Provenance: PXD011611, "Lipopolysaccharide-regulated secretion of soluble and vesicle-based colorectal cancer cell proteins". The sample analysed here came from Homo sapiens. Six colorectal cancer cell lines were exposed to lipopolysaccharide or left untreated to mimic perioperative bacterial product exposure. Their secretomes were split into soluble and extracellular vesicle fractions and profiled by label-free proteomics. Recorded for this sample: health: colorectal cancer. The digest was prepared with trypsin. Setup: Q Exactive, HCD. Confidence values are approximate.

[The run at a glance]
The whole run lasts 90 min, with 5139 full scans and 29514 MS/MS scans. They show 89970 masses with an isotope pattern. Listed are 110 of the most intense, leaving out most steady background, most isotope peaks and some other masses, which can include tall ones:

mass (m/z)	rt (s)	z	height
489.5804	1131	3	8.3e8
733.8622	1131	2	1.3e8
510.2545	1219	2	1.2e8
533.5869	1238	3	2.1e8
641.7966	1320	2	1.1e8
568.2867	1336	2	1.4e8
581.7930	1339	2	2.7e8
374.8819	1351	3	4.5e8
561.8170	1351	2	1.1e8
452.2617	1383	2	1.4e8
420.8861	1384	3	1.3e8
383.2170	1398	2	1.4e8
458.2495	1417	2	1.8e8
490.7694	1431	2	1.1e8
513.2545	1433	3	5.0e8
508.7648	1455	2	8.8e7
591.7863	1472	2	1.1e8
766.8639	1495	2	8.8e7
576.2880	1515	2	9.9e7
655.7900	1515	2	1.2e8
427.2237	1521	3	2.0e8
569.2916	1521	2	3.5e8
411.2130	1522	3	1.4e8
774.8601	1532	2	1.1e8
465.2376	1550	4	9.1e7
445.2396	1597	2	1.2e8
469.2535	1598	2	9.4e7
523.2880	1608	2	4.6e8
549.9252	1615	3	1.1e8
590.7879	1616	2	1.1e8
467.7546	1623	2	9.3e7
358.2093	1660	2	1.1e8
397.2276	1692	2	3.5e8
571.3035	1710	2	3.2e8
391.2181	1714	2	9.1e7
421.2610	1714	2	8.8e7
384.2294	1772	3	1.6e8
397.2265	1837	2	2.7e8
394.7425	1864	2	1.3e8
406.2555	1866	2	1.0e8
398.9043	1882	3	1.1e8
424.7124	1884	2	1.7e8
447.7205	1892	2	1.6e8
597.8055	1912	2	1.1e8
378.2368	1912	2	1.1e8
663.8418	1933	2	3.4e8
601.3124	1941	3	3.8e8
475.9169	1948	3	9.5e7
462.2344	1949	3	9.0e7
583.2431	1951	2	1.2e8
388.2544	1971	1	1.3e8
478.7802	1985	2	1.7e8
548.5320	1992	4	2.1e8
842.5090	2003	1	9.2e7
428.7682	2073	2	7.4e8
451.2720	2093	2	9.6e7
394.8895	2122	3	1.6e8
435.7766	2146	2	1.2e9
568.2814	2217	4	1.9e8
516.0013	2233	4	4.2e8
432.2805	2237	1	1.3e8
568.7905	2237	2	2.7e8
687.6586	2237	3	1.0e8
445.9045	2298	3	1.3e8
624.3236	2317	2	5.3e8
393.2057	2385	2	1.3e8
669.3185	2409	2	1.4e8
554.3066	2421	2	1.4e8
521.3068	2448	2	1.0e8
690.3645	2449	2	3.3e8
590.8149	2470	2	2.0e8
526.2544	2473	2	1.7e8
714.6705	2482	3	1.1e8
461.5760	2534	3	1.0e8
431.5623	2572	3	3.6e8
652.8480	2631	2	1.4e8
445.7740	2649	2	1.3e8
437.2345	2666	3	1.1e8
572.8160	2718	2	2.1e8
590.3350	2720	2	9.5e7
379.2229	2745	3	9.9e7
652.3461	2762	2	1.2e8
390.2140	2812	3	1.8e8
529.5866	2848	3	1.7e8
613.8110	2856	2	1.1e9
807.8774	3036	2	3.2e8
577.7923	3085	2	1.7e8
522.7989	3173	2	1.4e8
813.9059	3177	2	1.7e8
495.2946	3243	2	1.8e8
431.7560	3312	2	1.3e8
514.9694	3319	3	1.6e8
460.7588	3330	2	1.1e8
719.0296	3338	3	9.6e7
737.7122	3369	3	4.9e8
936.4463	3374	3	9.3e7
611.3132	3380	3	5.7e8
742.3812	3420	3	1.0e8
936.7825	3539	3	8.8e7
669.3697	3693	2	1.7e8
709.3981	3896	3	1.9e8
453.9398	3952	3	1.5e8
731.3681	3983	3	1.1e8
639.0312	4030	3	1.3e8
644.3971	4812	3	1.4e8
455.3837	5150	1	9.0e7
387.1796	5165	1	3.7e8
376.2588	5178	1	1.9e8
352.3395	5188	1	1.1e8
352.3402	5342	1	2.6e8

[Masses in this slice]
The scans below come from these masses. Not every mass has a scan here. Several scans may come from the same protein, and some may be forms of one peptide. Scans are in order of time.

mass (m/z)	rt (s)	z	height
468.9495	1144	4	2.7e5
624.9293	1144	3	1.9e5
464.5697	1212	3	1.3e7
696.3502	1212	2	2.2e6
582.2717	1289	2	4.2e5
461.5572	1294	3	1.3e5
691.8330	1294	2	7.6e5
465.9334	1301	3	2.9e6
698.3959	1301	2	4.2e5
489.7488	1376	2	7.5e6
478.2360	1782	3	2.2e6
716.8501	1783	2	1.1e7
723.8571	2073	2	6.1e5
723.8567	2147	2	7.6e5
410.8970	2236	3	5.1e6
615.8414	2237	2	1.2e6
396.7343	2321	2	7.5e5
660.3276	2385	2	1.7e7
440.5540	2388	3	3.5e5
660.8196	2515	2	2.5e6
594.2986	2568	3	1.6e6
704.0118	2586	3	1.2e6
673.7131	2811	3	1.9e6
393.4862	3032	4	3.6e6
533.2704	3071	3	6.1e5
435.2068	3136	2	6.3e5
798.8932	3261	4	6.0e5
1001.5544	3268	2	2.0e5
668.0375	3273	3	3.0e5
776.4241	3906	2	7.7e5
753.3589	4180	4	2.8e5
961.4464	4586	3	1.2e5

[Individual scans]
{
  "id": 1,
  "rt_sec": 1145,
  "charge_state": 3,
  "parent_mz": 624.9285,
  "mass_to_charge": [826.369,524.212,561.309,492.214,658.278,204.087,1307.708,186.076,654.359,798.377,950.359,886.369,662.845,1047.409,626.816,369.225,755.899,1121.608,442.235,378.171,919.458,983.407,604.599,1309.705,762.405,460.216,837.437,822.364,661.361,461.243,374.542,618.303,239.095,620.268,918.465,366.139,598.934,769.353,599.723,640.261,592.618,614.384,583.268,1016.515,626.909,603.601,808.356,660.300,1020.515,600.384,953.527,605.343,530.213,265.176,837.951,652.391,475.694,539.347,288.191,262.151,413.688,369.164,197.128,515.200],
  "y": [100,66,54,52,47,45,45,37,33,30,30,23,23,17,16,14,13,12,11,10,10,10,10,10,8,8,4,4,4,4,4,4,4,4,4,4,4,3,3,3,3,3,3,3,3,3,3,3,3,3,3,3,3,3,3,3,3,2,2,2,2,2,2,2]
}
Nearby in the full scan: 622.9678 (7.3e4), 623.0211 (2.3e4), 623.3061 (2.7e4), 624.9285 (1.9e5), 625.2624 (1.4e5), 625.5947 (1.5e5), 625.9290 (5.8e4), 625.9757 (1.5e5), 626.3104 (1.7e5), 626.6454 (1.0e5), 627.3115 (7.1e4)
Marked peaks: 262.151 [y2 +SR]; 950.359 [y7]; 475.694 [y7^2]; 1047.409 [y8 +P]; 524.212 [y8^2]; 530.213 [b4]; 658.278 [b6 +AG]; 378.171 [b7^2 +P]; 826.369 [b8 +A]; 413.688 [b8^2]; 886.369 [y7-64]; 492.214 [y8-64^2]; 515.200 [y8-18^2]; 640.261 [b6-18]; 369.164 [b7-18^2]; 808.356 [b8-18]; 798.377 [a8]; 603.601 [precursor-64^3]
ID: ERDEAGPAPPC(+57.02)M(+15.99)M(+15.99)HSR
Est. probability: 90%

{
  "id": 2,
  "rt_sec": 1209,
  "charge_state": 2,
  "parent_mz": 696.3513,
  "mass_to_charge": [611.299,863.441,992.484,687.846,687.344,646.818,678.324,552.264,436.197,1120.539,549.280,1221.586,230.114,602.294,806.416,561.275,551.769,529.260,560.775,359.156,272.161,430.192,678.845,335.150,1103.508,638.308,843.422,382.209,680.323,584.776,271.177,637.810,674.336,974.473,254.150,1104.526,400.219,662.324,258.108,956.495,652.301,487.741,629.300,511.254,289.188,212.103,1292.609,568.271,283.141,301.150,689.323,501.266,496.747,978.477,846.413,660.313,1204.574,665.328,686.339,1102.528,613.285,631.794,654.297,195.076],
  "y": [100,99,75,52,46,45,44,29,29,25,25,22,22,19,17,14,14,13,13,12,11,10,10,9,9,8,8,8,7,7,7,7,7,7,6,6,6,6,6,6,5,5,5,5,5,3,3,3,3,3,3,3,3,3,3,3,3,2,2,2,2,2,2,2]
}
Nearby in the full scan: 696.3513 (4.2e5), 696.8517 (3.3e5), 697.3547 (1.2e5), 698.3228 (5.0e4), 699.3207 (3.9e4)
Marked peaks: 335.150 [y2 +C(+57.02)R]; 436.197 [y3 +T]; 549.280 [y4 +I]; 678.324 [y5 +E]; 806.416 [y6 +K]; 863.441 [y7 +G]; 992.484 [y8 +E]; 496.747 [y8^2]; 1120.539 [y9 +Q]; 560.775 [y9^2]; 1221.586 [y10 +T]; 611.299 [y10^2]; 646.818 [y11^2 +A]; 272.161 [b3 +VAT]; 400.219 [b4 +Q]; 529.260 [b5 +E]; 843.422 [b8 +GKE]; 956.495 [b9 +I]; 660.313 [y5-18]; 846.413 [y7-17]; 974.473 [y8-18]; 487.741 [y8-18^2]; 1102.528 [y9-18]; 1103.508 [y9-17]; 551.769 [y9-18^2]; 552.264 [y9-17^2]; 1204.574 [y10-17]; 602.294 [y10-18^2]; 637.810 [y11-18^2]; 638.308 [y11-17^2]; 254.150 [b3-18]; 382.209 [b4-18]; 511.254 [b5-18]; 568.271 [b6-18]; 501.266 [a5]; 687.344 [precursor-18^2]; 687.846 [precursor-17^2]; 212.103 [internal-TQ-18]; 230.114 [internal-TQ]; 258.108 [internal-QE]; 283.141 [internal-ATQ-18]; 301.150 [internal-ATQ]; 359.156 [internal-TQE]; 430.192 [internal-ATQE]; 561.275 [y9^2 iso1]
ID: VATQEGKEITC(+57.02)R
Est. probability: 99%

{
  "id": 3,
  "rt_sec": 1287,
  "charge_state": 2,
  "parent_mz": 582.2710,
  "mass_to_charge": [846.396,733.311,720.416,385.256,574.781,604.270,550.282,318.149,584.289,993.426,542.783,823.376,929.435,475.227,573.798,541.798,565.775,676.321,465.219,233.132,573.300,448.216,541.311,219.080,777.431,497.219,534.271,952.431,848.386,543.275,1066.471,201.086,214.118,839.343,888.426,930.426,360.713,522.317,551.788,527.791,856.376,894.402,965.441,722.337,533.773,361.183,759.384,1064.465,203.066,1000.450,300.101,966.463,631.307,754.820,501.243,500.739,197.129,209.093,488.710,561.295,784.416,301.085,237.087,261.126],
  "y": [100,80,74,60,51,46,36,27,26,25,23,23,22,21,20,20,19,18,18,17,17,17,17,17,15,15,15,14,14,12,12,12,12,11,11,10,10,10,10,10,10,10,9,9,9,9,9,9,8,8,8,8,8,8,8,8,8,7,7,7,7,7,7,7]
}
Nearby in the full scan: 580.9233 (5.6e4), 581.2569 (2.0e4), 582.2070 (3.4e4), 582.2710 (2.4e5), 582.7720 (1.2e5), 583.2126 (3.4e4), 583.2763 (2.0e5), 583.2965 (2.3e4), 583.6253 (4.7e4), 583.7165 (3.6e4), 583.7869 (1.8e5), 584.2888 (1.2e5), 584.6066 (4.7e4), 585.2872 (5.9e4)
Marked peaks: 361.183 [y3 +GER]; 475.227 [y4 +N]; 604.270 [y5 +E]; 733.311 [y6 +E]; 846.396 [y7 +L]; 993.426 [y8 +M(+15.99)]; 497.219 [y8^2]; 1064.465 [y9 +A]; 318.149 [b3 +VAM(+15.99)]; 929.435 [y8-64]; 465.219 [y8-64^2]; 488.710 [y8-17^2]
ID: VAM(+15.99)LEENGER
Est. probability: 99%

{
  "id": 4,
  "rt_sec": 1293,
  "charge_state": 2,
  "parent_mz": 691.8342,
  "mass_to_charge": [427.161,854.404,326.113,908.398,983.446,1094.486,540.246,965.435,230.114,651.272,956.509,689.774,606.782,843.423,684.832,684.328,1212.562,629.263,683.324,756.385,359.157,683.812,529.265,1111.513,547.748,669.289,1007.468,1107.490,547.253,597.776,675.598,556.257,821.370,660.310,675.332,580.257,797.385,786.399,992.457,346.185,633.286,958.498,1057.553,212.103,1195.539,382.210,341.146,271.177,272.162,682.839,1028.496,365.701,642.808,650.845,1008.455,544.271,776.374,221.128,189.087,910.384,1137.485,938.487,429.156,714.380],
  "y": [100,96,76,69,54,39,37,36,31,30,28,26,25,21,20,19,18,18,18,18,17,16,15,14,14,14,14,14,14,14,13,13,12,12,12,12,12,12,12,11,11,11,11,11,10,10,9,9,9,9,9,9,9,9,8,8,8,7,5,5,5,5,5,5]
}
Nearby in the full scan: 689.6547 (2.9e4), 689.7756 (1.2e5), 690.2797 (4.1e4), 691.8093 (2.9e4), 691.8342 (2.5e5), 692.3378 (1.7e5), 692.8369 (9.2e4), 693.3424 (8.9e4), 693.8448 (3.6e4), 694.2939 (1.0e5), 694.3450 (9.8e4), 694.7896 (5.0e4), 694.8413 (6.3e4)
Compared with scan 2, the neutral mass is about 9.03 Da lighter. Shared peaks include scan 2's b3, b5, b8 and b9. Shifted by that mass: scan 2's y2 to 326.113, y3 to 427.161, y4 to 540.246, y5 to 669.289, y6 to 797.385.
Marked peaks: 326.113 [y2 +C(+47.98)R]; 427.161 [y3 +T]; 540.246 [y4 +I]; 669.289 [y5 +E]; 797.385 [y6 +K]; 854.404 [y7 +G]; 983.446 [y8 +E]; 1111.513 [y9 +Q]; 556.257 [y9^2]; 1212.562 [y10 +T]; 606.782 [y10^2]; 272.162 [b3 +VAT]; 529.265 [b5 +QE]; 714.380 [b7 +GK]; 843.423 [b8 +E]; 956.509 [b9 +I]; 1057.553 [b10 +T]; 651.272 [y5-18]; 965.435 [y8-18]; 1094.486 [y9-17]; 547.253 [y9-18^2]; 547.748 [y9-17^2]; 1195.539 [y10-17]; 597.776 [y10-18^2]; 382.210 [b4-18]; 938.487 [b9-18]; 683.324 [precursor-17^2]; 212.103 [internal-TQ-18]; 230.114 [internal-TQ]; 341.146 [internal-TQE-18]; 359.157 [internal-TQE]
ID: VATQEGKEITC(+47.98)R
Est. probability: 90%

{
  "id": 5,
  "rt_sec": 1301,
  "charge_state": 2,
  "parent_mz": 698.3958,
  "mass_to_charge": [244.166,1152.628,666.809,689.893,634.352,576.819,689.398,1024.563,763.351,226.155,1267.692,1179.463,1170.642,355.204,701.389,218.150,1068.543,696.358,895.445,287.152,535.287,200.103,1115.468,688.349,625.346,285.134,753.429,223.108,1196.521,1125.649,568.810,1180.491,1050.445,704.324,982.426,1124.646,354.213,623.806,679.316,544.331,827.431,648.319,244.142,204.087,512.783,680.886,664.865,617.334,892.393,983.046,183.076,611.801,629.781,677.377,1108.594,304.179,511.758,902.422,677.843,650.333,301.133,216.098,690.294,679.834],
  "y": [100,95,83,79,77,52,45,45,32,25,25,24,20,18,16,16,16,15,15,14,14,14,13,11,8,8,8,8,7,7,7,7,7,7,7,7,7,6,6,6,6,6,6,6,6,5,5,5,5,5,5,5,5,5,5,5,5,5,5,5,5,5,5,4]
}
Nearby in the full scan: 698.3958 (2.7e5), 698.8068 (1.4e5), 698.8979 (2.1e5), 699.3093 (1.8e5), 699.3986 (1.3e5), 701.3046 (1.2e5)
Marked peaks: 244.166 [y2 +PK]; 753.429 [y7]; 1170.642 [y10 +FNR]; 1267.692 [y11 +P]; 634.352 [y11^2]; 226.155 [b2 +KP]; 1024.563 [b9]; 512.783 [b9^2]; 1152.628 [b10 +Q]; 576.819 [b10^2]; 625.346 [b11^2 +P]; 354.213 [y3-18]; 689.398 [precursor-18^2]; 689.893 [precursor-17^2]
ID: KPFNRPQGVQPK
Est. probability: 99%

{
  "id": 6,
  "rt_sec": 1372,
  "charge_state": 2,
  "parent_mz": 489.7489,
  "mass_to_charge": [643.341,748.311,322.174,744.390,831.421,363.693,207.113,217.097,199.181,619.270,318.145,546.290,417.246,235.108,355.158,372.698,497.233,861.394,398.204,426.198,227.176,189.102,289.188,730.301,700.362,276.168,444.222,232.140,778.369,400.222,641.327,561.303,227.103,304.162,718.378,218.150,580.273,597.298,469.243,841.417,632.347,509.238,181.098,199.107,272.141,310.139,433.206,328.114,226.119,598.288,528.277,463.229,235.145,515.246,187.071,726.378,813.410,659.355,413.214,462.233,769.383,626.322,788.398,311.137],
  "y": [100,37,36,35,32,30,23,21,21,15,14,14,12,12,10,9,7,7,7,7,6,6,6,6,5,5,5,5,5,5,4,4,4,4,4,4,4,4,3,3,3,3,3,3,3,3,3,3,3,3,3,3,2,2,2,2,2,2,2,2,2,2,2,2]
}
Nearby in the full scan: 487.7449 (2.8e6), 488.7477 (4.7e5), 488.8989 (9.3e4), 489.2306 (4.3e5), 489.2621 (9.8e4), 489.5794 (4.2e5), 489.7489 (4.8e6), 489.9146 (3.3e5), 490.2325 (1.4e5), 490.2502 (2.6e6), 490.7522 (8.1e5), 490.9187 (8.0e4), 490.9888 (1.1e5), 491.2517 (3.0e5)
Marked peaks: 218.150 [y2 +AK]; 289.188 [y3 +A]; 417.246 [y4 +Q]; 546.290 [y5 +E]; 643.341 [y6 +P]; 322.174 [y6^2]; 744.390 [y7 +T]; 372.698 [y7^2]; 831.421 [y8 +S]; 235.108 [b2 +FS]; 433.206 [b4 +TP]; 400.222 [y4-17]; 528.277 [y5-18]; 726.378 [y7-18]; 363.693 [y7-18^2]; 813.410 [y8-18]; 217.097 [b2-18]; 318.145 [b3-18]; 207.113 [a2]; 181.098 [internal-TP-18]; 199.107 [internal-TP]; 227.103 [internal-PE]; 426.198 [internal-PEQA]; 497.233 [internal-PEQAA]
ID: FSTPEQAAK
Est. probability: 99%

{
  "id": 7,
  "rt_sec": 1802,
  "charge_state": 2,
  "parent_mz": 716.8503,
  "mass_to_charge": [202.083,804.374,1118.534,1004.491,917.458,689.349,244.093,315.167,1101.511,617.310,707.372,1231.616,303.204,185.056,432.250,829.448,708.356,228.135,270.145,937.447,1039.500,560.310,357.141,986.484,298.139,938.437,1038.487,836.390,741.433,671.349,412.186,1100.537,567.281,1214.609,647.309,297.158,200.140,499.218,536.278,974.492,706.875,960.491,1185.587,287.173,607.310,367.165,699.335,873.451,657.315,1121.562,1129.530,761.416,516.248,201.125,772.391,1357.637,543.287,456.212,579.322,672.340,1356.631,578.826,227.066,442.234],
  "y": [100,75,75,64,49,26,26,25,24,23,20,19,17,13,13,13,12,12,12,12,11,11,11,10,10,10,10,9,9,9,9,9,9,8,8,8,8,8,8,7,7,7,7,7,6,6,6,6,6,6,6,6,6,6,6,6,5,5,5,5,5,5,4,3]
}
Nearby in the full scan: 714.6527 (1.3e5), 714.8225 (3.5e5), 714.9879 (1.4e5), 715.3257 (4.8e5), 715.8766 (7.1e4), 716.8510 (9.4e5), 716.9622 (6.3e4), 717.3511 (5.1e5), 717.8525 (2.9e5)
Marked peaks: 303.204 [y3 +GVK]; 432.250 [y4 +E]; 560.310 [y5 +Q]; 689.349 [y6 +E]; 804.374 [y7 +D]; 917.458 [y8 +L]; 1004.491 [y9 +S]; 1118.534 [y10 +N]; 1231.616 [y11 +L]; 202.083 [b2 +SN]; 315.167 [b3 +L]; 986.484 [y9-18]; 1101.511 [y10-17]; 607.310 [y11-18^2]; 185.056 [b2-17]; 297.158 [b3-18]; 298.139 [b3-17]; 412.186 [b4-17]; 499.218 [b5-17]; 287.173 [a3]; 200.140 [internal-NL-28]; 201.125 [internal-SL]; 228.135 [internal-NL]
ID: SNLNSLDEQEGVK
Est. probability: 99%

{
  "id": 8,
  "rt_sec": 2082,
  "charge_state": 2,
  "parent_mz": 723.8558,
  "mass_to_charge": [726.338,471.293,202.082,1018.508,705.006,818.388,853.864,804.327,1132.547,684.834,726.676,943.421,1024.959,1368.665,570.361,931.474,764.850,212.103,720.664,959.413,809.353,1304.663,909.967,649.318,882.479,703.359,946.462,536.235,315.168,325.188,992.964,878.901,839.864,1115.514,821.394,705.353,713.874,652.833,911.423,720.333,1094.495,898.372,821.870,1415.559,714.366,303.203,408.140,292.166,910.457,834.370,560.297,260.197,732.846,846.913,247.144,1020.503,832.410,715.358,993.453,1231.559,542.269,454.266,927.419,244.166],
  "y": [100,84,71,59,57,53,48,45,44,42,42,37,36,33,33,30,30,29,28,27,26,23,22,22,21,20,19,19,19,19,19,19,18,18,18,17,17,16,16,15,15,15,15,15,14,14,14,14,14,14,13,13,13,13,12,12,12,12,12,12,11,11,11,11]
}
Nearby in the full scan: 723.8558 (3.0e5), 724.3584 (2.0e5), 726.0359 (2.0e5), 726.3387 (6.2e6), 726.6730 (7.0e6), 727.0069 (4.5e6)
Relative to scan 7, this peptide measures about 14.01 Da heavier. The peaks in common include that scan's b2, b3, y3 and y5. Moved by the same mass: that scan's y6 to 703.359, y7 to 818.388, y8 to 931.474, y9 to 1018.508, y10 to 1132.547.
Marked peaks: 303.203 [y3 +GVK]; 560.297 [y5 +QE]; 703.359 [y6 +E(+14.02)]; 818.388 [y7 +D]; 931.474 [y8 +L]; 1018.508 [y9 +S]; 1132.547 [y10 +N]; 202.082 [b2 +SN]; 315.168 [b3 +L]; 1115.514 [y10-17]; 726.338 [b7-18]
ID: SNLNSLDE(+14.02)QEGVK
Est. probability: 80%
Next best: SNLNSLDEQE(+14.02)GVK 10%

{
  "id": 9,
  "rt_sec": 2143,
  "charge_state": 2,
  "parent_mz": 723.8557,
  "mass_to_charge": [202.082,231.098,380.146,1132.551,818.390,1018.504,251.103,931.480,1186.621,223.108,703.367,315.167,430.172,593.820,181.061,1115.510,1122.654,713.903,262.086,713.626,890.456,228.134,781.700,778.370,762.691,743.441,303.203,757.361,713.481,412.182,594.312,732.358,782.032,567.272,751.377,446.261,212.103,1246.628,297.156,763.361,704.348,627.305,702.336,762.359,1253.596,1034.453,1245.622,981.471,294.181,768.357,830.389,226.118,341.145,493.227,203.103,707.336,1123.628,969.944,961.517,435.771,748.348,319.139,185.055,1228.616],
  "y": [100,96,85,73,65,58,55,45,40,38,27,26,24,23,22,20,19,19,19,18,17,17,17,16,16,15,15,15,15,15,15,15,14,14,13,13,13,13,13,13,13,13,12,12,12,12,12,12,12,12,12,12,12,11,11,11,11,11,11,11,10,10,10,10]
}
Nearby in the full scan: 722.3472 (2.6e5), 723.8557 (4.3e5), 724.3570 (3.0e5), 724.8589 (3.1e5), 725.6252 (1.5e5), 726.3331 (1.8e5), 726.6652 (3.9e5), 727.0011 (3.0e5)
Compared with scan 7, the neutral mass is about 14.01 Da heavier. Recurring here: scan 7's b2, b3 and y3. Moved by the same mass: scan 7's y4 to 446.261, y6 to 703.367, y7 to 818.390, y8 to 931.480, y9 to 1018.504.
Marked peaks: 303.203 [y3 +GVK]; 446.261 [y4 +E(+14.02)]; 703.367 [y6 +EQ]; 818.390 [y7 +D]; 931.480 [y8 +L]; 1018.504 [y9 +S]; 1132.551 [y10 +N]; 1245.622 [y11 +L]; 202.082 [b2 +SN]; 315.167 [b3 +L]; 1228.616 [y11-17]; 185.055 [b2-17]; 297.156 [b3-18]; 412.182 [b4-17]; 1246.628 [y11 iso1]
ID: SNLNSLDEQE(+14.02)GVK
Est. probability: 85%

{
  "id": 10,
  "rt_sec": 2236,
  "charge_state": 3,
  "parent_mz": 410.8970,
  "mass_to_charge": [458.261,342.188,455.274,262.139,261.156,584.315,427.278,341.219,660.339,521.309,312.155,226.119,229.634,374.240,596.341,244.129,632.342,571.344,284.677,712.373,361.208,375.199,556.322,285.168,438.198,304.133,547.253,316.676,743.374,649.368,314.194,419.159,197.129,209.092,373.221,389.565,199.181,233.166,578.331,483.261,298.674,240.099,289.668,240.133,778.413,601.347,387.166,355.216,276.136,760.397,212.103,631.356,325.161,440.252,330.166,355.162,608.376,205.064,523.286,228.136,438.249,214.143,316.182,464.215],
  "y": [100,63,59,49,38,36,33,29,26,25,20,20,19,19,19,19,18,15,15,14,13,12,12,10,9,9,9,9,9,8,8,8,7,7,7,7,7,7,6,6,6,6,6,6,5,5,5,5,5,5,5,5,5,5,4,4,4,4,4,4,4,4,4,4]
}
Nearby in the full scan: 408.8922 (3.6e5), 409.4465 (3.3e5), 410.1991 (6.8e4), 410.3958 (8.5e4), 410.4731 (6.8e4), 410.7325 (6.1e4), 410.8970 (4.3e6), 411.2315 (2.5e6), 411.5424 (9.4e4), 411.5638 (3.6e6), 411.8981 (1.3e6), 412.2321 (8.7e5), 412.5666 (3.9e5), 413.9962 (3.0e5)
Marked peaks: 262.139 [y2 +DK]; 361.208 [y3 +V]; 458.261 [y4 +P]; 229.634 [y4^2]; 571.344 [y5 +I]; 205.064 [b2 +M(+15.99)G]; 304.133 [b3 +V]; 419.159 [b4 +D]; 547.253 [b5 +K]; 660.339 [b6 +I]; 244.129 [y2-18]; 440.252 [y4-18]; 455.274 [y8-18^2]; 240.133 [b3-64]; 355.162 [b4-64]; 596.341 [b6-64]; 276.136 [a3]; 632.342 [a6]; 389.565 [precursor-64^3]; 312.155 [internal-PVD]
ID: M(+15.99)GVDKIIPVDK
Est. probability: 99%

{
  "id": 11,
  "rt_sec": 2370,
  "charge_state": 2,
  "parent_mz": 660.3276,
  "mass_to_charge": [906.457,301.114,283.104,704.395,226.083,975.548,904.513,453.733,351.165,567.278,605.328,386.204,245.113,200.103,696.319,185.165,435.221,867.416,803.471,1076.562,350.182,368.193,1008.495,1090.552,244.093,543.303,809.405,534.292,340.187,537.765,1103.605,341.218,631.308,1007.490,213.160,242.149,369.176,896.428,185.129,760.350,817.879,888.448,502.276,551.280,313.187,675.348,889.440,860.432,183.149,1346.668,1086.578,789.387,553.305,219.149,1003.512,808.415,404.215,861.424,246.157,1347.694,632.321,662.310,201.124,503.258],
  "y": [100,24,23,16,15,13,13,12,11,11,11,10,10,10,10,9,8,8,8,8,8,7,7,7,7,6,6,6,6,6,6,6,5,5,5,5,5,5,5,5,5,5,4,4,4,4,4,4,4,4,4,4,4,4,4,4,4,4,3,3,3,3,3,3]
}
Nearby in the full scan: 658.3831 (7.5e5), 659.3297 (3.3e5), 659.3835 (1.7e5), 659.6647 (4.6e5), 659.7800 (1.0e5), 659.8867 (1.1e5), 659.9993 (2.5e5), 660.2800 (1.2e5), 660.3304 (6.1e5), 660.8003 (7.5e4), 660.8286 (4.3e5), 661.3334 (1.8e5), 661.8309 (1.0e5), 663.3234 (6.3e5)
Marked peaks: 404.215 [y3 +QEK]; 567.278 [y4 +Y]; 696.319 [y5 +E]; 809.405 [y6 +L]; 906.457 [y7 +P]; 453.733 [y7^2]; 1076.562 [y9 +GL]; 244.093 [b2 +EN]; 301.114 [b3 +G]; 386.204 [y3-18]; 888.448 [y7-18]; 226.083 [b2-18]; 283.104 [b3-18]; 340.187 [internal-PLE]; 631.308 [internal-PLEYQ]; 760.350 [internal-PLEYQE]
ID: ENGLPLEYQEK
Est. probability: 99%

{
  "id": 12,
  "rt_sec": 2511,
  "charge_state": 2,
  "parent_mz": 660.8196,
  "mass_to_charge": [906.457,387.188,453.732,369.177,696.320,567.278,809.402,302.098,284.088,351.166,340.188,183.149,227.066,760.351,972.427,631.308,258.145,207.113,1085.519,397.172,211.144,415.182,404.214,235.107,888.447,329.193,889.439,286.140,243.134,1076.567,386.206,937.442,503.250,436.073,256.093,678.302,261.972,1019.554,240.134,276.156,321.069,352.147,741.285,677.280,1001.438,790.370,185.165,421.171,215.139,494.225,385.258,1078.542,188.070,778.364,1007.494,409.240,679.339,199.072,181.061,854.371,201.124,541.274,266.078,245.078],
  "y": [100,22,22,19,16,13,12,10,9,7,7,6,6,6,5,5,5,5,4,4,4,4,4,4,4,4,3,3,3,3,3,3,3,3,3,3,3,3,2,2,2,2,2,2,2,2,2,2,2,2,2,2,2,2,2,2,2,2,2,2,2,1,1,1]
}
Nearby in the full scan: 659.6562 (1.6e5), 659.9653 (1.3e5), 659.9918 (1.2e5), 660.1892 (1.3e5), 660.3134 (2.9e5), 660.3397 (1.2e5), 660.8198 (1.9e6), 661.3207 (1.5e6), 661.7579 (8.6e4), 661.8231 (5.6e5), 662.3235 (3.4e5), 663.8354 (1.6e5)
Relative to scan 11, the neutral mass is about 0.98 Da heavier. Shared peaks include that scan's y3, y4, y5, y6, y7, y7^2 and y9. Moved by the same mass: scan 11's b2 to 245.078, b3 to 302.098.
Marked peaks: 276.156 [y2 +EK]; 404.214 [y3 +Q]; 567.278 [y4 +Y]; 696.320 [y5 +E]; 809.402 [y6 +L]; 906.457 [y7 +P]; 453.732 [y7^2]; 1076.567 [y9 +GL]; 245.078 [b2 +EN(+0.98)]; 302.098 [b3 +G]; 415.182 [b4 +L]; 258.145 [y2-18]; 386.206 [y3-18]; 387.188 [y3-17]; 888.447 [y7-18]; 889.439 [y7-17]; 227.066 [b2-18]; 284.088 [b3-18]; 397.172 [b4-18]; 494.225 [b5-18]; 183.149 [internal-LP-28]; 211.144 [internal-LP]; 215.139 [internal-LE-28]; 243.134 [internal-LE]; 286.140 [internal-N(+0.98)GL]; 340.188 [internal-PLE]; 421.171 [internal-EYQ]; 503.250 [internal-PLEY]; 631.308 [internal-PLEYQ]; 760.351 [internal-PLEYQE]
ID: EN(+0.98)GLPLEYQEK
Est. probability: 95%

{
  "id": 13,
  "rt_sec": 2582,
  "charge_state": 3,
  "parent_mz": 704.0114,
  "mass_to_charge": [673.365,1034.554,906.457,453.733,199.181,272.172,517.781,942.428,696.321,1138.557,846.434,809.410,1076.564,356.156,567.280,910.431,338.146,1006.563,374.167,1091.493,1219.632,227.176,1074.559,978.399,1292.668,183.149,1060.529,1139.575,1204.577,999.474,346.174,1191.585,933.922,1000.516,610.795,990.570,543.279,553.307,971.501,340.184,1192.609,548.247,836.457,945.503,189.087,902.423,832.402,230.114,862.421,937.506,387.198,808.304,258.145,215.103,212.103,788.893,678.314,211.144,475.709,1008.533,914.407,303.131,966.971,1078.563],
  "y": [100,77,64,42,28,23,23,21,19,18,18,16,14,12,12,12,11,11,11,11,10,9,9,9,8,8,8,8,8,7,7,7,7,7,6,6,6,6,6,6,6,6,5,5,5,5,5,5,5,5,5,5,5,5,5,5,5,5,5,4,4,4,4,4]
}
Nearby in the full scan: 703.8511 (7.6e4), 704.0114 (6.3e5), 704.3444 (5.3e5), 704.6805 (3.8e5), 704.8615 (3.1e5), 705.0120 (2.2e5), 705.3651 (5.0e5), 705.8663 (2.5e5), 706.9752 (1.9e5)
Against scan 12, this peptide measures about 789.39 Da heavier. The peaks in common include that scan's y4, y5, y6, y7, y7^2 and y9. Shifted by that mass: scan 12's b3 to 1091.493 (b10 here), b4 to 1204.577 (b11 here).
Marked peaks: 567.280 [y4]; 696.321 [y5 +E]; 809.410 [y6 +L]; 906.457 [y7 +P]; 453.733 [y7^2]; 1076.564 [y9 +GL]; 1191.585 [y10 +N(+0.98)]; 788.893 [y14^2]; 862.421 [y15^2 +M(+15.99)]; 942.428 [y16^2 +C(+57.02)]; 227.176 [b2 +II]; 1091.493 [b10]; 1204.577 [b11 +L]; 258.145 [y2-18]; 678.314 [y5-18]; 910.431 [y16-64^2]; 933.922 [y16-17^2]; 902.423 [b8-17]; 199.181 [a2]; 340.184 [internal-PLE]
ID: IIC(+57.02)M(+15.99)GAKEN(+0.98)GLPLEYQEK
Est. probability: 98%

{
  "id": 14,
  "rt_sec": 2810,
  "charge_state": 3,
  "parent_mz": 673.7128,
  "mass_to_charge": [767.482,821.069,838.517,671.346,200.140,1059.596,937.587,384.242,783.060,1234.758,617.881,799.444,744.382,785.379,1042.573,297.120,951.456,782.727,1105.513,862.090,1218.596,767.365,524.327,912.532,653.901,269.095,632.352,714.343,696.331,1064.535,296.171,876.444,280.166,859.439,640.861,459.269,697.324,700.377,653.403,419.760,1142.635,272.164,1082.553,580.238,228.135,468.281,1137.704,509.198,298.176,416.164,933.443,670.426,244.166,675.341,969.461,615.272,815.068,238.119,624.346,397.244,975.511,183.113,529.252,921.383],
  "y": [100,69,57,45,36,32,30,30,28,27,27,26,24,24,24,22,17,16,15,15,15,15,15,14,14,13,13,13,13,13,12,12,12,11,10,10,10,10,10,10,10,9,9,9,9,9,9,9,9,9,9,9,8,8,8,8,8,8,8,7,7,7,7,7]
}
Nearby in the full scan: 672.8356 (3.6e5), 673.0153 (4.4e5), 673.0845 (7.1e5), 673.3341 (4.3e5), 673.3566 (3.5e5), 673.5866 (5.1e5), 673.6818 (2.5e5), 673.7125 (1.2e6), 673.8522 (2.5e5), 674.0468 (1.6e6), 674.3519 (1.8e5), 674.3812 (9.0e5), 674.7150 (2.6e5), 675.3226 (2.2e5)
Marked peaks: 244.166 [y2 +PK]; 670.426 [y6]; 767.482 [y7 +P]; 384.242 [y7^2]; 838.517 [y8 +A]; 419.760 [y8^2]; 937.587 [y9 +V]; 1137.704 [y11 +SL]; 1234.758 [y12 +P]; 617.881 [y12^2]; 653.403 [y13^2 +A]; 615.272 [b6]; 714.343 [b7 +V]; 785.379 [b8 +A]; 969.461 [b10 +PS]; 1082.553 [b11 +L]; 297.120 [b3-17]; 696.331 [b7-18]; 697.324 [b7-17]; 767.365 [b8-18]; 951.456 [b10-18]; 1064.535 [b11-18]; 200.140 [internal-LN-28]; 228.135 [internal-LN]; 280.166 [internal-PSL-18]; 298.176 [internal-PSL]; 397.244 [internal-PSLV]; 468.281 [internal-PSLVA]; 653.901 [y13^2 iso1]
ID: QGQETAVAPSLVAPALNKPK
Est. probability: 99%

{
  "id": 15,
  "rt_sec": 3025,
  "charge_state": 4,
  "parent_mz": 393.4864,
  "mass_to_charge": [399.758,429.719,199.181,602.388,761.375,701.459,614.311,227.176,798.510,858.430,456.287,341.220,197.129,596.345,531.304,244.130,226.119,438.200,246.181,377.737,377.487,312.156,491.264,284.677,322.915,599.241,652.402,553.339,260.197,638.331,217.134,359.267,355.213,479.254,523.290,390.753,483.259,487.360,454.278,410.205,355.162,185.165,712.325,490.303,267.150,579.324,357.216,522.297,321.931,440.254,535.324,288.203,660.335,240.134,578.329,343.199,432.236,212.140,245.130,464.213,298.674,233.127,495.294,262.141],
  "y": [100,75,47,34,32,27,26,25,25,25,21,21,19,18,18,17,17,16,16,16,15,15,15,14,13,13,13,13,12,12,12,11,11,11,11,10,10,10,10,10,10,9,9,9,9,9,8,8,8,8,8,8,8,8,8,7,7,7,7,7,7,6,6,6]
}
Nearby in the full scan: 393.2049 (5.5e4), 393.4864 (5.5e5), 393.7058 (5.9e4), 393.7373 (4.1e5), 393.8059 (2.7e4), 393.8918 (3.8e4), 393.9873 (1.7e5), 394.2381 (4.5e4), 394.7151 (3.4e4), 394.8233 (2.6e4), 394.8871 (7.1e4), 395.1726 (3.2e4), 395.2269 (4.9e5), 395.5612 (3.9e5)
Against scan 10, this peptide measures about 340.25 Da heavier. The peaks in common include scan 10's b6. Moved by the same mass, divided by the ion's charge: scan 10's y2 to 602.388 (y5 here), y3 to 701.459 (y6 here), y4 to 798.510 (y7 here), y4^2 to 399.758 (y7^2 here).
Marked peaks: 246.181 [y2 +VK]; 359.267 [y3 +L]; 487.360 [y4 +K]; 602.388 [y5 +D]; 701.459 [y6 +V]; 798.510 [y7 +P]; 399.758 [y7^2]; 456.287 [y12^3]; 660.335 [b6]; 390.753 [y7-18^2]; 240.134 [b3-64]; 355.162 [b4-64]; 483.259 [b5-64]; 596.345 [b6-64]; 377.487 [precursor-64^4]; 312.156 [internal-PVD]; 343.199 [internal-VDK]; 357.216 [internal-DKI]; 440.254 [internal-PVDK]; 553.339 [internal-PVDKL]; 652.402 [internal-PVDKLV]; 377.737 [precursor-64^4 iso1]
ID: M(+15.99)GVDKIIPVDKLVK
Est. probability: 99%

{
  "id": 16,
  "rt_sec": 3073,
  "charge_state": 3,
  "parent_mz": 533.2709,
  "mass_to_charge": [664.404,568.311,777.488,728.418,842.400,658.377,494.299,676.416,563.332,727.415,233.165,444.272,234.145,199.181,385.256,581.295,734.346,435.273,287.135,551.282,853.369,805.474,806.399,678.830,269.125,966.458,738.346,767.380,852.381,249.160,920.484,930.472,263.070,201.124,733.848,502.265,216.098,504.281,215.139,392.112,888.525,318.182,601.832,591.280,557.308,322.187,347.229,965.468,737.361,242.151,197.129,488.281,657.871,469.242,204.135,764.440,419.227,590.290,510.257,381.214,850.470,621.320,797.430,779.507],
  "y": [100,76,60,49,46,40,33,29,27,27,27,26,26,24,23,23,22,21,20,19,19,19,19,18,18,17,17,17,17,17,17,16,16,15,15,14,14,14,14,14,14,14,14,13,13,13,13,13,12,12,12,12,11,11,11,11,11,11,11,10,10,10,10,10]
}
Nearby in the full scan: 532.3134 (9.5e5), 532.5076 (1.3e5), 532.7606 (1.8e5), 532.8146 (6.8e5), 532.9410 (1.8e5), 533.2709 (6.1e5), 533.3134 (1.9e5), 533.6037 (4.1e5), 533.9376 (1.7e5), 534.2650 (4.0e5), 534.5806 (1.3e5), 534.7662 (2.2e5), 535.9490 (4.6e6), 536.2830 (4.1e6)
Marked peaks: 204.135 [y2 +GK]; 419.227 [y4 +SQ]; 591.280 [y6 +GN(+0.98)]; 738.346 [y7 +F]; 853.369 [y8 +D]; 966.458 [y9 +L]; 621.320 [y11^2 +FK]; 678.830 [y12^2 +D]; 242.151 [b2 +LQ]; 590.290 [b10^2]; 287.135 [y6-18^2]; 733.848 [y13-18^2]; 734.346 [y13-17^2]; 727.415 [b6-18]; 581.295 [b10-18^2]
ID: LQDFKLDFGN(+0.98)SQGK
Est. probability: 65%
Next best: LQDFKLDFGNSQGK picked at isotope +1 10%

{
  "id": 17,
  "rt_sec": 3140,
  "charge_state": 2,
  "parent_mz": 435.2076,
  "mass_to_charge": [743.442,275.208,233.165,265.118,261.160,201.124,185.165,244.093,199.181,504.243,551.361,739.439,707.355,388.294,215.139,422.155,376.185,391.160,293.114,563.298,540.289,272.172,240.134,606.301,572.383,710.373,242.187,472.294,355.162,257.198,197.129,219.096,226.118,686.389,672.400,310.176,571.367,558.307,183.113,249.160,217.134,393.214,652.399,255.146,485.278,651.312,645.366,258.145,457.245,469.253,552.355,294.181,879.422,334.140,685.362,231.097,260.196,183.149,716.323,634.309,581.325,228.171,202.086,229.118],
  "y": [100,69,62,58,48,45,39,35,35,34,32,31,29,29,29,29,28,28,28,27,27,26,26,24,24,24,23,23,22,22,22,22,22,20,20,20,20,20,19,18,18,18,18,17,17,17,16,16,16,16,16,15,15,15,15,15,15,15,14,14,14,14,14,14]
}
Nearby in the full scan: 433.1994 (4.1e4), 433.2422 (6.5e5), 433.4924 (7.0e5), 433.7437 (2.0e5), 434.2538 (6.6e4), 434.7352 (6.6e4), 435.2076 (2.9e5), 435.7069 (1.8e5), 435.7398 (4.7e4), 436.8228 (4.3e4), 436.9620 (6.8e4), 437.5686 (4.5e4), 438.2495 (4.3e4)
Marked peaks: 219.096 [y2 +AE]; 261.160 [b2 +FL]; 376.185 [b3 +D]; 504.243 [b4 +Q]; 651.312 [b5 +F]; 233.165 [a2]
ID: FLDQFAE
Est. probability: 90%

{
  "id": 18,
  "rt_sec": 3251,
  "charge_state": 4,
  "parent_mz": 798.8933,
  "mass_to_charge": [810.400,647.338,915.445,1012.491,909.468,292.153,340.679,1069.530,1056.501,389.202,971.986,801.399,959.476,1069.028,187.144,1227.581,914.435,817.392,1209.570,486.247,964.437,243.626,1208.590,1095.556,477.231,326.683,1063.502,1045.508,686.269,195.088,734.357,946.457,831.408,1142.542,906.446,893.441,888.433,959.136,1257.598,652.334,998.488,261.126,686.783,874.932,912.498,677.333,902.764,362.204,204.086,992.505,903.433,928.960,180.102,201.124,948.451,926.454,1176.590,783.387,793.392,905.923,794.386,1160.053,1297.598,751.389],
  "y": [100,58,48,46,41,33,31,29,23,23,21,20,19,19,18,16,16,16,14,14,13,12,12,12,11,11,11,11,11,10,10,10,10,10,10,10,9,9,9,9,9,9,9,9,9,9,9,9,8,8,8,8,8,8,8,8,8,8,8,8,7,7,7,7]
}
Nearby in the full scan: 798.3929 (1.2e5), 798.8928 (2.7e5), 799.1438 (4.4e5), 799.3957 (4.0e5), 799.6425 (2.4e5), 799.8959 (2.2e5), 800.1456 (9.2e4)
Marked peaks: 362.204 [y3 +QSK]; 477.231 [y4 +D]; 647.338 [y6 +GL]; 810.400 [y7 +Y]; 909.468 [y8 +V]; 1056.501 [y9 +M(+15.99)]; 888.433 [y16^2]; 1160.053 [y21^2]; 1208.590 [y22^2 +P]; 195.088 [b2 +GH]; 486.247 [b5 +PPP]; 243.626 [b5^2]; 292.153 [b6^2 +P]; 340.679 [b7^2 +P]; 389.202 [b8^2 +P]; 914.435 [b18^2]; 1012.491 [b20^2 +PV]; 1069.028 [b21^2 +L]; 1142.542 [b22^2 +M(+15.99)]; 992.505 [y9-64]; 794.386 [precursor-18^4]; 261.126 [internal-LM(+15.99)]; 1069.530 [b21^2 iso1]
ID: GHPPPPPPPPEYGPHADSPVLM(+15.99)VYGLDQSK
Est. probability: 99%

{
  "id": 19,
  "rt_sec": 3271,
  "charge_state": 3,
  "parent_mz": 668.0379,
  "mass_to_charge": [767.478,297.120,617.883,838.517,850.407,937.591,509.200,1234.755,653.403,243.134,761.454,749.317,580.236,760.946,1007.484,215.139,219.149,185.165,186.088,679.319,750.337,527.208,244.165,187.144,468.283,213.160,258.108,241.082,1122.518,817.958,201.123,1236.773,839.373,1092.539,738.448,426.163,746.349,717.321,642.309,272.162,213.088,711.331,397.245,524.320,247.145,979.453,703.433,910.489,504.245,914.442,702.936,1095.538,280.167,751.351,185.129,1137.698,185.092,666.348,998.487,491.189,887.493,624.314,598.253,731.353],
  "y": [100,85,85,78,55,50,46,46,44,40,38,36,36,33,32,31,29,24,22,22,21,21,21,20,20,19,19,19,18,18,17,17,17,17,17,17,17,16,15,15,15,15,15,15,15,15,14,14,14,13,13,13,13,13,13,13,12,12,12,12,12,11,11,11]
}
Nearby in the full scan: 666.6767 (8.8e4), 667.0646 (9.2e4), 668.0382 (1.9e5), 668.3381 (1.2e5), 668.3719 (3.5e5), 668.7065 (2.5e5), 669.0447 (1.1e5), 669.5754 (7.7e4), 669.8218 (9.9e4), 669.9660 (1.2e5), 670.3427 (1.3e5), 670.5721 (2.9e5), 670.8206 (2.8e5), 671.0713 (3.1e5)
Against scan 14, this peptide measures about 17.02 Da lighter. The peaks in common include scan 14's y2, y7, y8, y9, y11, y12, y12^2 and y13^2. Moved by the same mass: that scan's b6 to 598.253.
Marked peaks: 244.165 [y2 +PK]; 767.478 [y7]; 838.517 [y8 +A]; 937.591 [y9 +V]; 1137.698 [y11 +SL]; 1234.755 [y12 +P]; 617.883 [y12^2]; 653.403 [y13^2 +A]; 702.936 [y14^2 +V]; 738.448 [y15^2 +A]; 297.120 [b3 +(-17.03)-QGQ]; 426.163 [b4 +E]; 527.208 [b5 +T]; 598.253 [b6 +A]; 509.200 [b5-18]; 580.236 [b6-18]; 750.337 [b8-18]; 185.092 [internal-PS]; 185.129 [internal-AL]; 185.165 [internal-LV-28]; 186.088 [internal-GQ]; 201.123 [internal-SL]; 213.160 [internal-LV]; 258.108 [internal-QE]; 272.162 [internal-TAV]; 397.245 [internal-PSLV]; 468.283 [internal-PSLVA]; 524.320 [internal-PALNK]; 703.433 [y14^2 iso1]
ID: (-17.03)-QGQETAVAPSLVAPALNKPK
Est. probability: 99%
Looks chimeric with: LEIEPEWAYGK (2+, m/z 667.84): 243.134 [b2]; 624.314 [y5]; 850.407 [y7]; 979.453 [y8]; 1092.539 [y9]

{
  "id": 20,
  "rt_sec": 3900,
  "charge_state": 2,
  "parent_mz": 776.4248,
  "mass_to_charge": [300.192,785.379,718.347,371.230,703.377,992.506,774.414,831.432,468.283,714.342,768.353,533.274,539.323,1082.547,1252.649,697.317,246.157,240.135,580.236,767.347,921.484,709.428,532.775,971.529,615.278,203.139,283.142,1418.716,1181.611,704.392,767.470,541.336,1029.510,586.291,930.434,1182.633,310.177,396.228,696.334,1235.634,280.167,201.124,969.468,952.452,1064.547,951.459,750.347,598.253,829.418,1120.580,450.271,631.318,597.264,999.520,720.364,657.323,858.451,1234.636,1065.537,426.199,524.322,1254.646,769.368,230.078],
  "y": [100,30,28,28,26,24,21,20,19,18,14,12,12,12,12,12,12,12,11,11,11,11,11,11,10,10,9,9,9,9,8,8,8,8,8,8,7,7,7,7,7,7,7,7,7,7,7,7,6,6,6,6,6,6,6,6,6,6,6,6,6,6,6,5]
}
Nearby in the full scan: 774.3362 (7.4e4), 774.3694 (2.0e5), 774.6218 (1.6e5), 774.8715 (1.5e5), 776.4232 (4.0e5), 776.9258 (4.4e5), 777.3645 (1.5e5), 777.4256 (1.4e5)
Against scan 14, the neutral mass is about 467.28 Da lighter. The peaks in common include scan 14's b6, b7, b8, b10 and b11. Shifted by that mass: scan 14's y6 to 203.139 (y2 here), y7 to 300.192 (y3 here), y8 to 371.230 (y4 here), y12 to 767.470 (y8 here).
Marked peaks: 203.139 [y2 +AL]; 300.192 [y3 +P]; 371.230 [y4 +A]; 767.470 [y8]; 615.278 [b6]; 714.342 [b7 +V]; 785.379 [b8 +A]; 969.468 [b10 +PS]; 1082.547 [b11 +L]; 1181.611 [b12 +V]; 1252.649 [b13 +A]; 597.264 [b6-18]; 598.253 [b6-17]; 696.334 [b7-18]; 697.317 [b7-17]; 768.353 [b8-17]; 951.459 [b10-18]; 1064.547 [b11-18]; 1065.537 [b11-17]; 1234.636 [b13-18]; 1235.634 [b13-17]; 201.124 [internal-SL]; 240.135 [internal-APA]; 468.283 [internal-PSLVA]
ID: QGQETAVAPSLVAPAL
Est. probability: 99%

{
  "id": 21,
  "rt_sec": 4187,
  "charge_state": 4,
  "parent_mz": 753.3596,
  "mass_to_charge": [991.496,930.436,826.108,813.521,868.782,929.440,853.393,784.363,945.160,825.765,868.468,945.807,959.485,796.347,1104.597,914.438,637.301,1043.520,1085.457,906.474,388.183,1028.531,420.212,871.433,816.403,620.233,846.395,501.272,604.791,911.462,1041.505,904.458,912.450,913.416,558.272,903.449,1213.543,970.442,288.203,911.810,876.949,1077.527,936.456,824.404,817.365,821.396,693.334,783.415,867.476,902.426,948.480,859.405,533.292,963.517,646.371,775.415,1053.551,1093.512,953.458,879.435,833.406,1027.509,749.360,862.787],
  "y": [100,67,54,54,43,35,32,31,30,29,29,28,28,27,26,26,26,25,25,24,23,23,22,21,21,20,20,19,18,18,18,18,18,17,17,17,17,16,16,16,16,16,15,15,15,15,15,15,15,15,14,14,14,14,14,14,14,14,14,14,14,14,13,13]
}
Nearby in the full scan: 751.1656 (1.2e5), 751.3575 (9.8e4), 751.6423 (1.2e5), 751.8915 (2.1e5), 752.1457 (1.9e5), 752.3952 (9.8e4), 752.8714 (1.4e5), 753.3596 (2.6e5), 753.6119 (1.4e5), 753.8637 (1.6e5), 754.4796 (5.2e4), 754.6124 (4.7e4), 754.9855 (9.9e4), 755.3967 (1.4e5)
Marked peaks: 813.521 [y8]; 879.435 [y15^2]; 959.485 [y16^2 +C(+57.02)]; 859.405 [b8]; 930.436 [b9 +A]; 1093.512 [b10 +Y]; 913.416 [b9-17]
ID: IEQLC(+57.02)SGAAYC(+57.02)QFM(+15.99)DM(+15.99)LFPGSIALKK
Est. probability: 60%

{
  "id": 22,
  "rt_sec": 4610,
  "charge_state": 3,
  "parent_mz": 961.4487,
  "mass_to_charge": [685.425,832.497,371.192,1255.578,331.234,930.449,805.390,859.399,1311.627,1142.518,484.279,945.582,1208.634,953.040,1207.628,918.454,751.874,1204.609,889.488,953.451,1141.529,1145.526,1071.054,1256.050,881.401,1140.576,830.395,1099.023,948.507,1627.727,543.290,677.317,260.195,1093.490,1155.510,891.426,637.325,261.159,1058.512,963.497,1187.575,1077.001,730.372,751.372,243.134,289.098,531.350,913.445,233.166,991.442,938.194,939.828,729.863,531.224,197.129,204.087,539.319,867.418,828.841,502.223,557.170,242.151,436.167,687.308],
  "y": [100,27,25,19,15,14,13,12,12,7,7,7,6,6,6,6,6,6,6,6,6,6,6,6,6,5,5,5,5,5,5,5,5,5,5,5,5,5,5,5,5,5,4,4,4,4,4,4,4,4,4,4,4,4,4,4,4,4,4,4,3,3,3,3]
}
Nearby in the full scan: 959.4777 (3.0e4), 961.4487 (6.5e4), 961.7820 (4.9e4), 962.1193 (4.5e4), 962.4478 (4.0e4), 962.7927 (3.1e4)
Marked peaks: 260.195 [y2 +LK]; 331.234 [y3 +A]; 531.350 [y5 +SI]; 685.425 [y7 +PG]; 832.497 [y8 +F]; 945.582 [y9 +L]; 1207.628 [y11 +DM(+15.99)]; 751.372 [y13^2 +FM(+15.99)]; 243.134 [b2 +IE]; 371.192 [b3 +Q]; 484.279 [b4 +L]; 859.399 [b8]; 930.449 [b9 +A]; 1093.490 [b10 +Y]; 233.166 [internal-LF-28]; 242.151 [internal-QL]; 261.159 [internal-LF]; 289.098 [internal-C(+57.02)Q]; 436.167 [internal-C(+57.02)QF]; 531.224 [internal-EQLC(+57.02)]; 539.319 [internal-PGSIAL]; 557.170 [internal-FM(+15.99)DM(+15.99)]; 751.874 [y13^2 iso1]; 1208.634 [y11 iso1]
ID: IEQLC(+57.02)SGAAYC(+57.02)QFM(+15.99)DM(+15.99)LFPGSIALK
Est. probability: 99%

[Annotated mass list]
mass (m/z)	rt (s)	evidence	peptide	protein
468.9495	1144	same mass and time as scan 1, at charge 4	ERDEAGPAPPC(+57.02)M(+15.99)M(+15.99)HSR	TINAGL1
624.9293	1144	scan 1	ERDEAGPAPPC(+57.02)M(+15.99)M(+15.99)HSR	TINAGL1
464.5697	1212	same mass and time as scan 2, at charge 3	VATQEGKEITC(+57.02)R	GGCT
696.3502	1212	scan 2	VATQEGKEITC(+57.02)R	GGCT
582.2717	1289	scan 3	VAM(+15.99)LEENGER	NUDCD3
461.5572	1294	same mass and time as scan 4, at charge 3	VATQEGKEITC(+47.98)R	GGCT
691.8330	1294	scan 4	VATQEGKEITC(+47.98)R	GGCT
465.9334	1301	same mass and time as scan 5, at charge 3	KPFNRPQGVQPK	SYK
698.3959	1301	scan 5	KPFNRPQGVQPK	SYK
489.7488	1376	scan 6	FSTPEQAAK	HNRNPL
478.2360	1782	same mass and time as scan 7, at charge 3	SNLNSLDEQEGVK	GGCT
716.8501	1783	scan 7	SNLNSLDEQEGVK	GGCT
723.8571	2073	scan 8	SNLNSLDE(+14.02)QEGVK (site uncertain)	GGCT
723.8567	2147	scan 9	SNLNSLDEQE(+14.02)GVK	GGCT
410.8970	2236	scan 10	M(+15.99)GVDKIIPVDK	MAPRE1
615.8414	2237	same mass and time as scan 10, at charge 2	M(+15.99)GVDKIIPVDK	MAPRE1
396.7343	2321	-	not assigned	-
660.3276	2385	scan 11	ENGLPLEYQEK	GGCT
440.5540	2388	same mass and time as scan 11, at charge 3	ENGLPLEYQEK	GGCT
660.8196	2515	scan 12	EN(+0.98)GLPLEYQEK	GGCT
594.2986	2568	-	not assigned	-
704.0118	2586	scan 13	IIC(+57.02)M(+15.99)GAKEN(+0.98)GLPLEYQEK	GGCT
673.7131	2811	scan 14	QGQETAVAPSLVAPALNKPK	MAPRE1
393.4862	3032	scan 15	M(+15.99)GVDKIIPVDKLVK	MAPRE1
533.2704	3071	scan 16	LQDFKLDFGN(+0.98)SQGK (uncertain)	GGCT, if the peptide is right
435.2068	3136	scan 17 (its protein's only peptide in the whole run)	FLDQFAE	OVCA2 (rests on one peptide)
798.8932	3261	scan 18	GHPPPPPPPPEYGPHADSPVLM(+15.99)VYGLDQSK	HNRNPL
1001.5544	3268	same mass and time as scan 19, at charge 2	(-17.03)-QGQETAVAPSLVAPALNKPK	MAPRE1
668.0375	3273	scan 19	(-17.03)-QGQETAVAPSLVAPALNKPK	MAPRE1
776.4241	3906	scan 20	QGQETAVAPSLVAPAL	MAPRE1
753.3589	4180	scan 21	IEQLC(+57.02)SGAAYC(+57.02)QFM(+15.99)DM(+15.99)LFPGSIALKK (uncertain)	MAPRE1, if the peptide is right
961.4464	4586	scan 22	IEQLC(+57.02)SGAAYC(+57.02)QFM(+15.99)DM(+15.99)LFPGSIALK	MAPRE1

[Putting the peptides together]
- Scans 2, 4, 7, 8, 9, 11, 12 and 13: 4 peptides of Gamma-glutamylcyclotransferase (GGCT, O75223). These scans cover residues 89-101, 112-123 and 142-159 of its 188 residues. Scan 16 may belong here too.
- Scans 6 and 18: 2 peptides of Heterogeneous nuclear ribonucleoprotein L (HNRNPL, P14866). These scans cover residues 364-393 and 485-493 of its 589 residues.
- Scans 10, 14, 15, 19, 20 and 22: 5 peptides of Microtubule-associated protein RP/EB family member 1 (MAPRE1, Q15691). These scans cover residues 35-59, 85-98 and 131-150 of its 268 residues. Scan 21 may belong here too.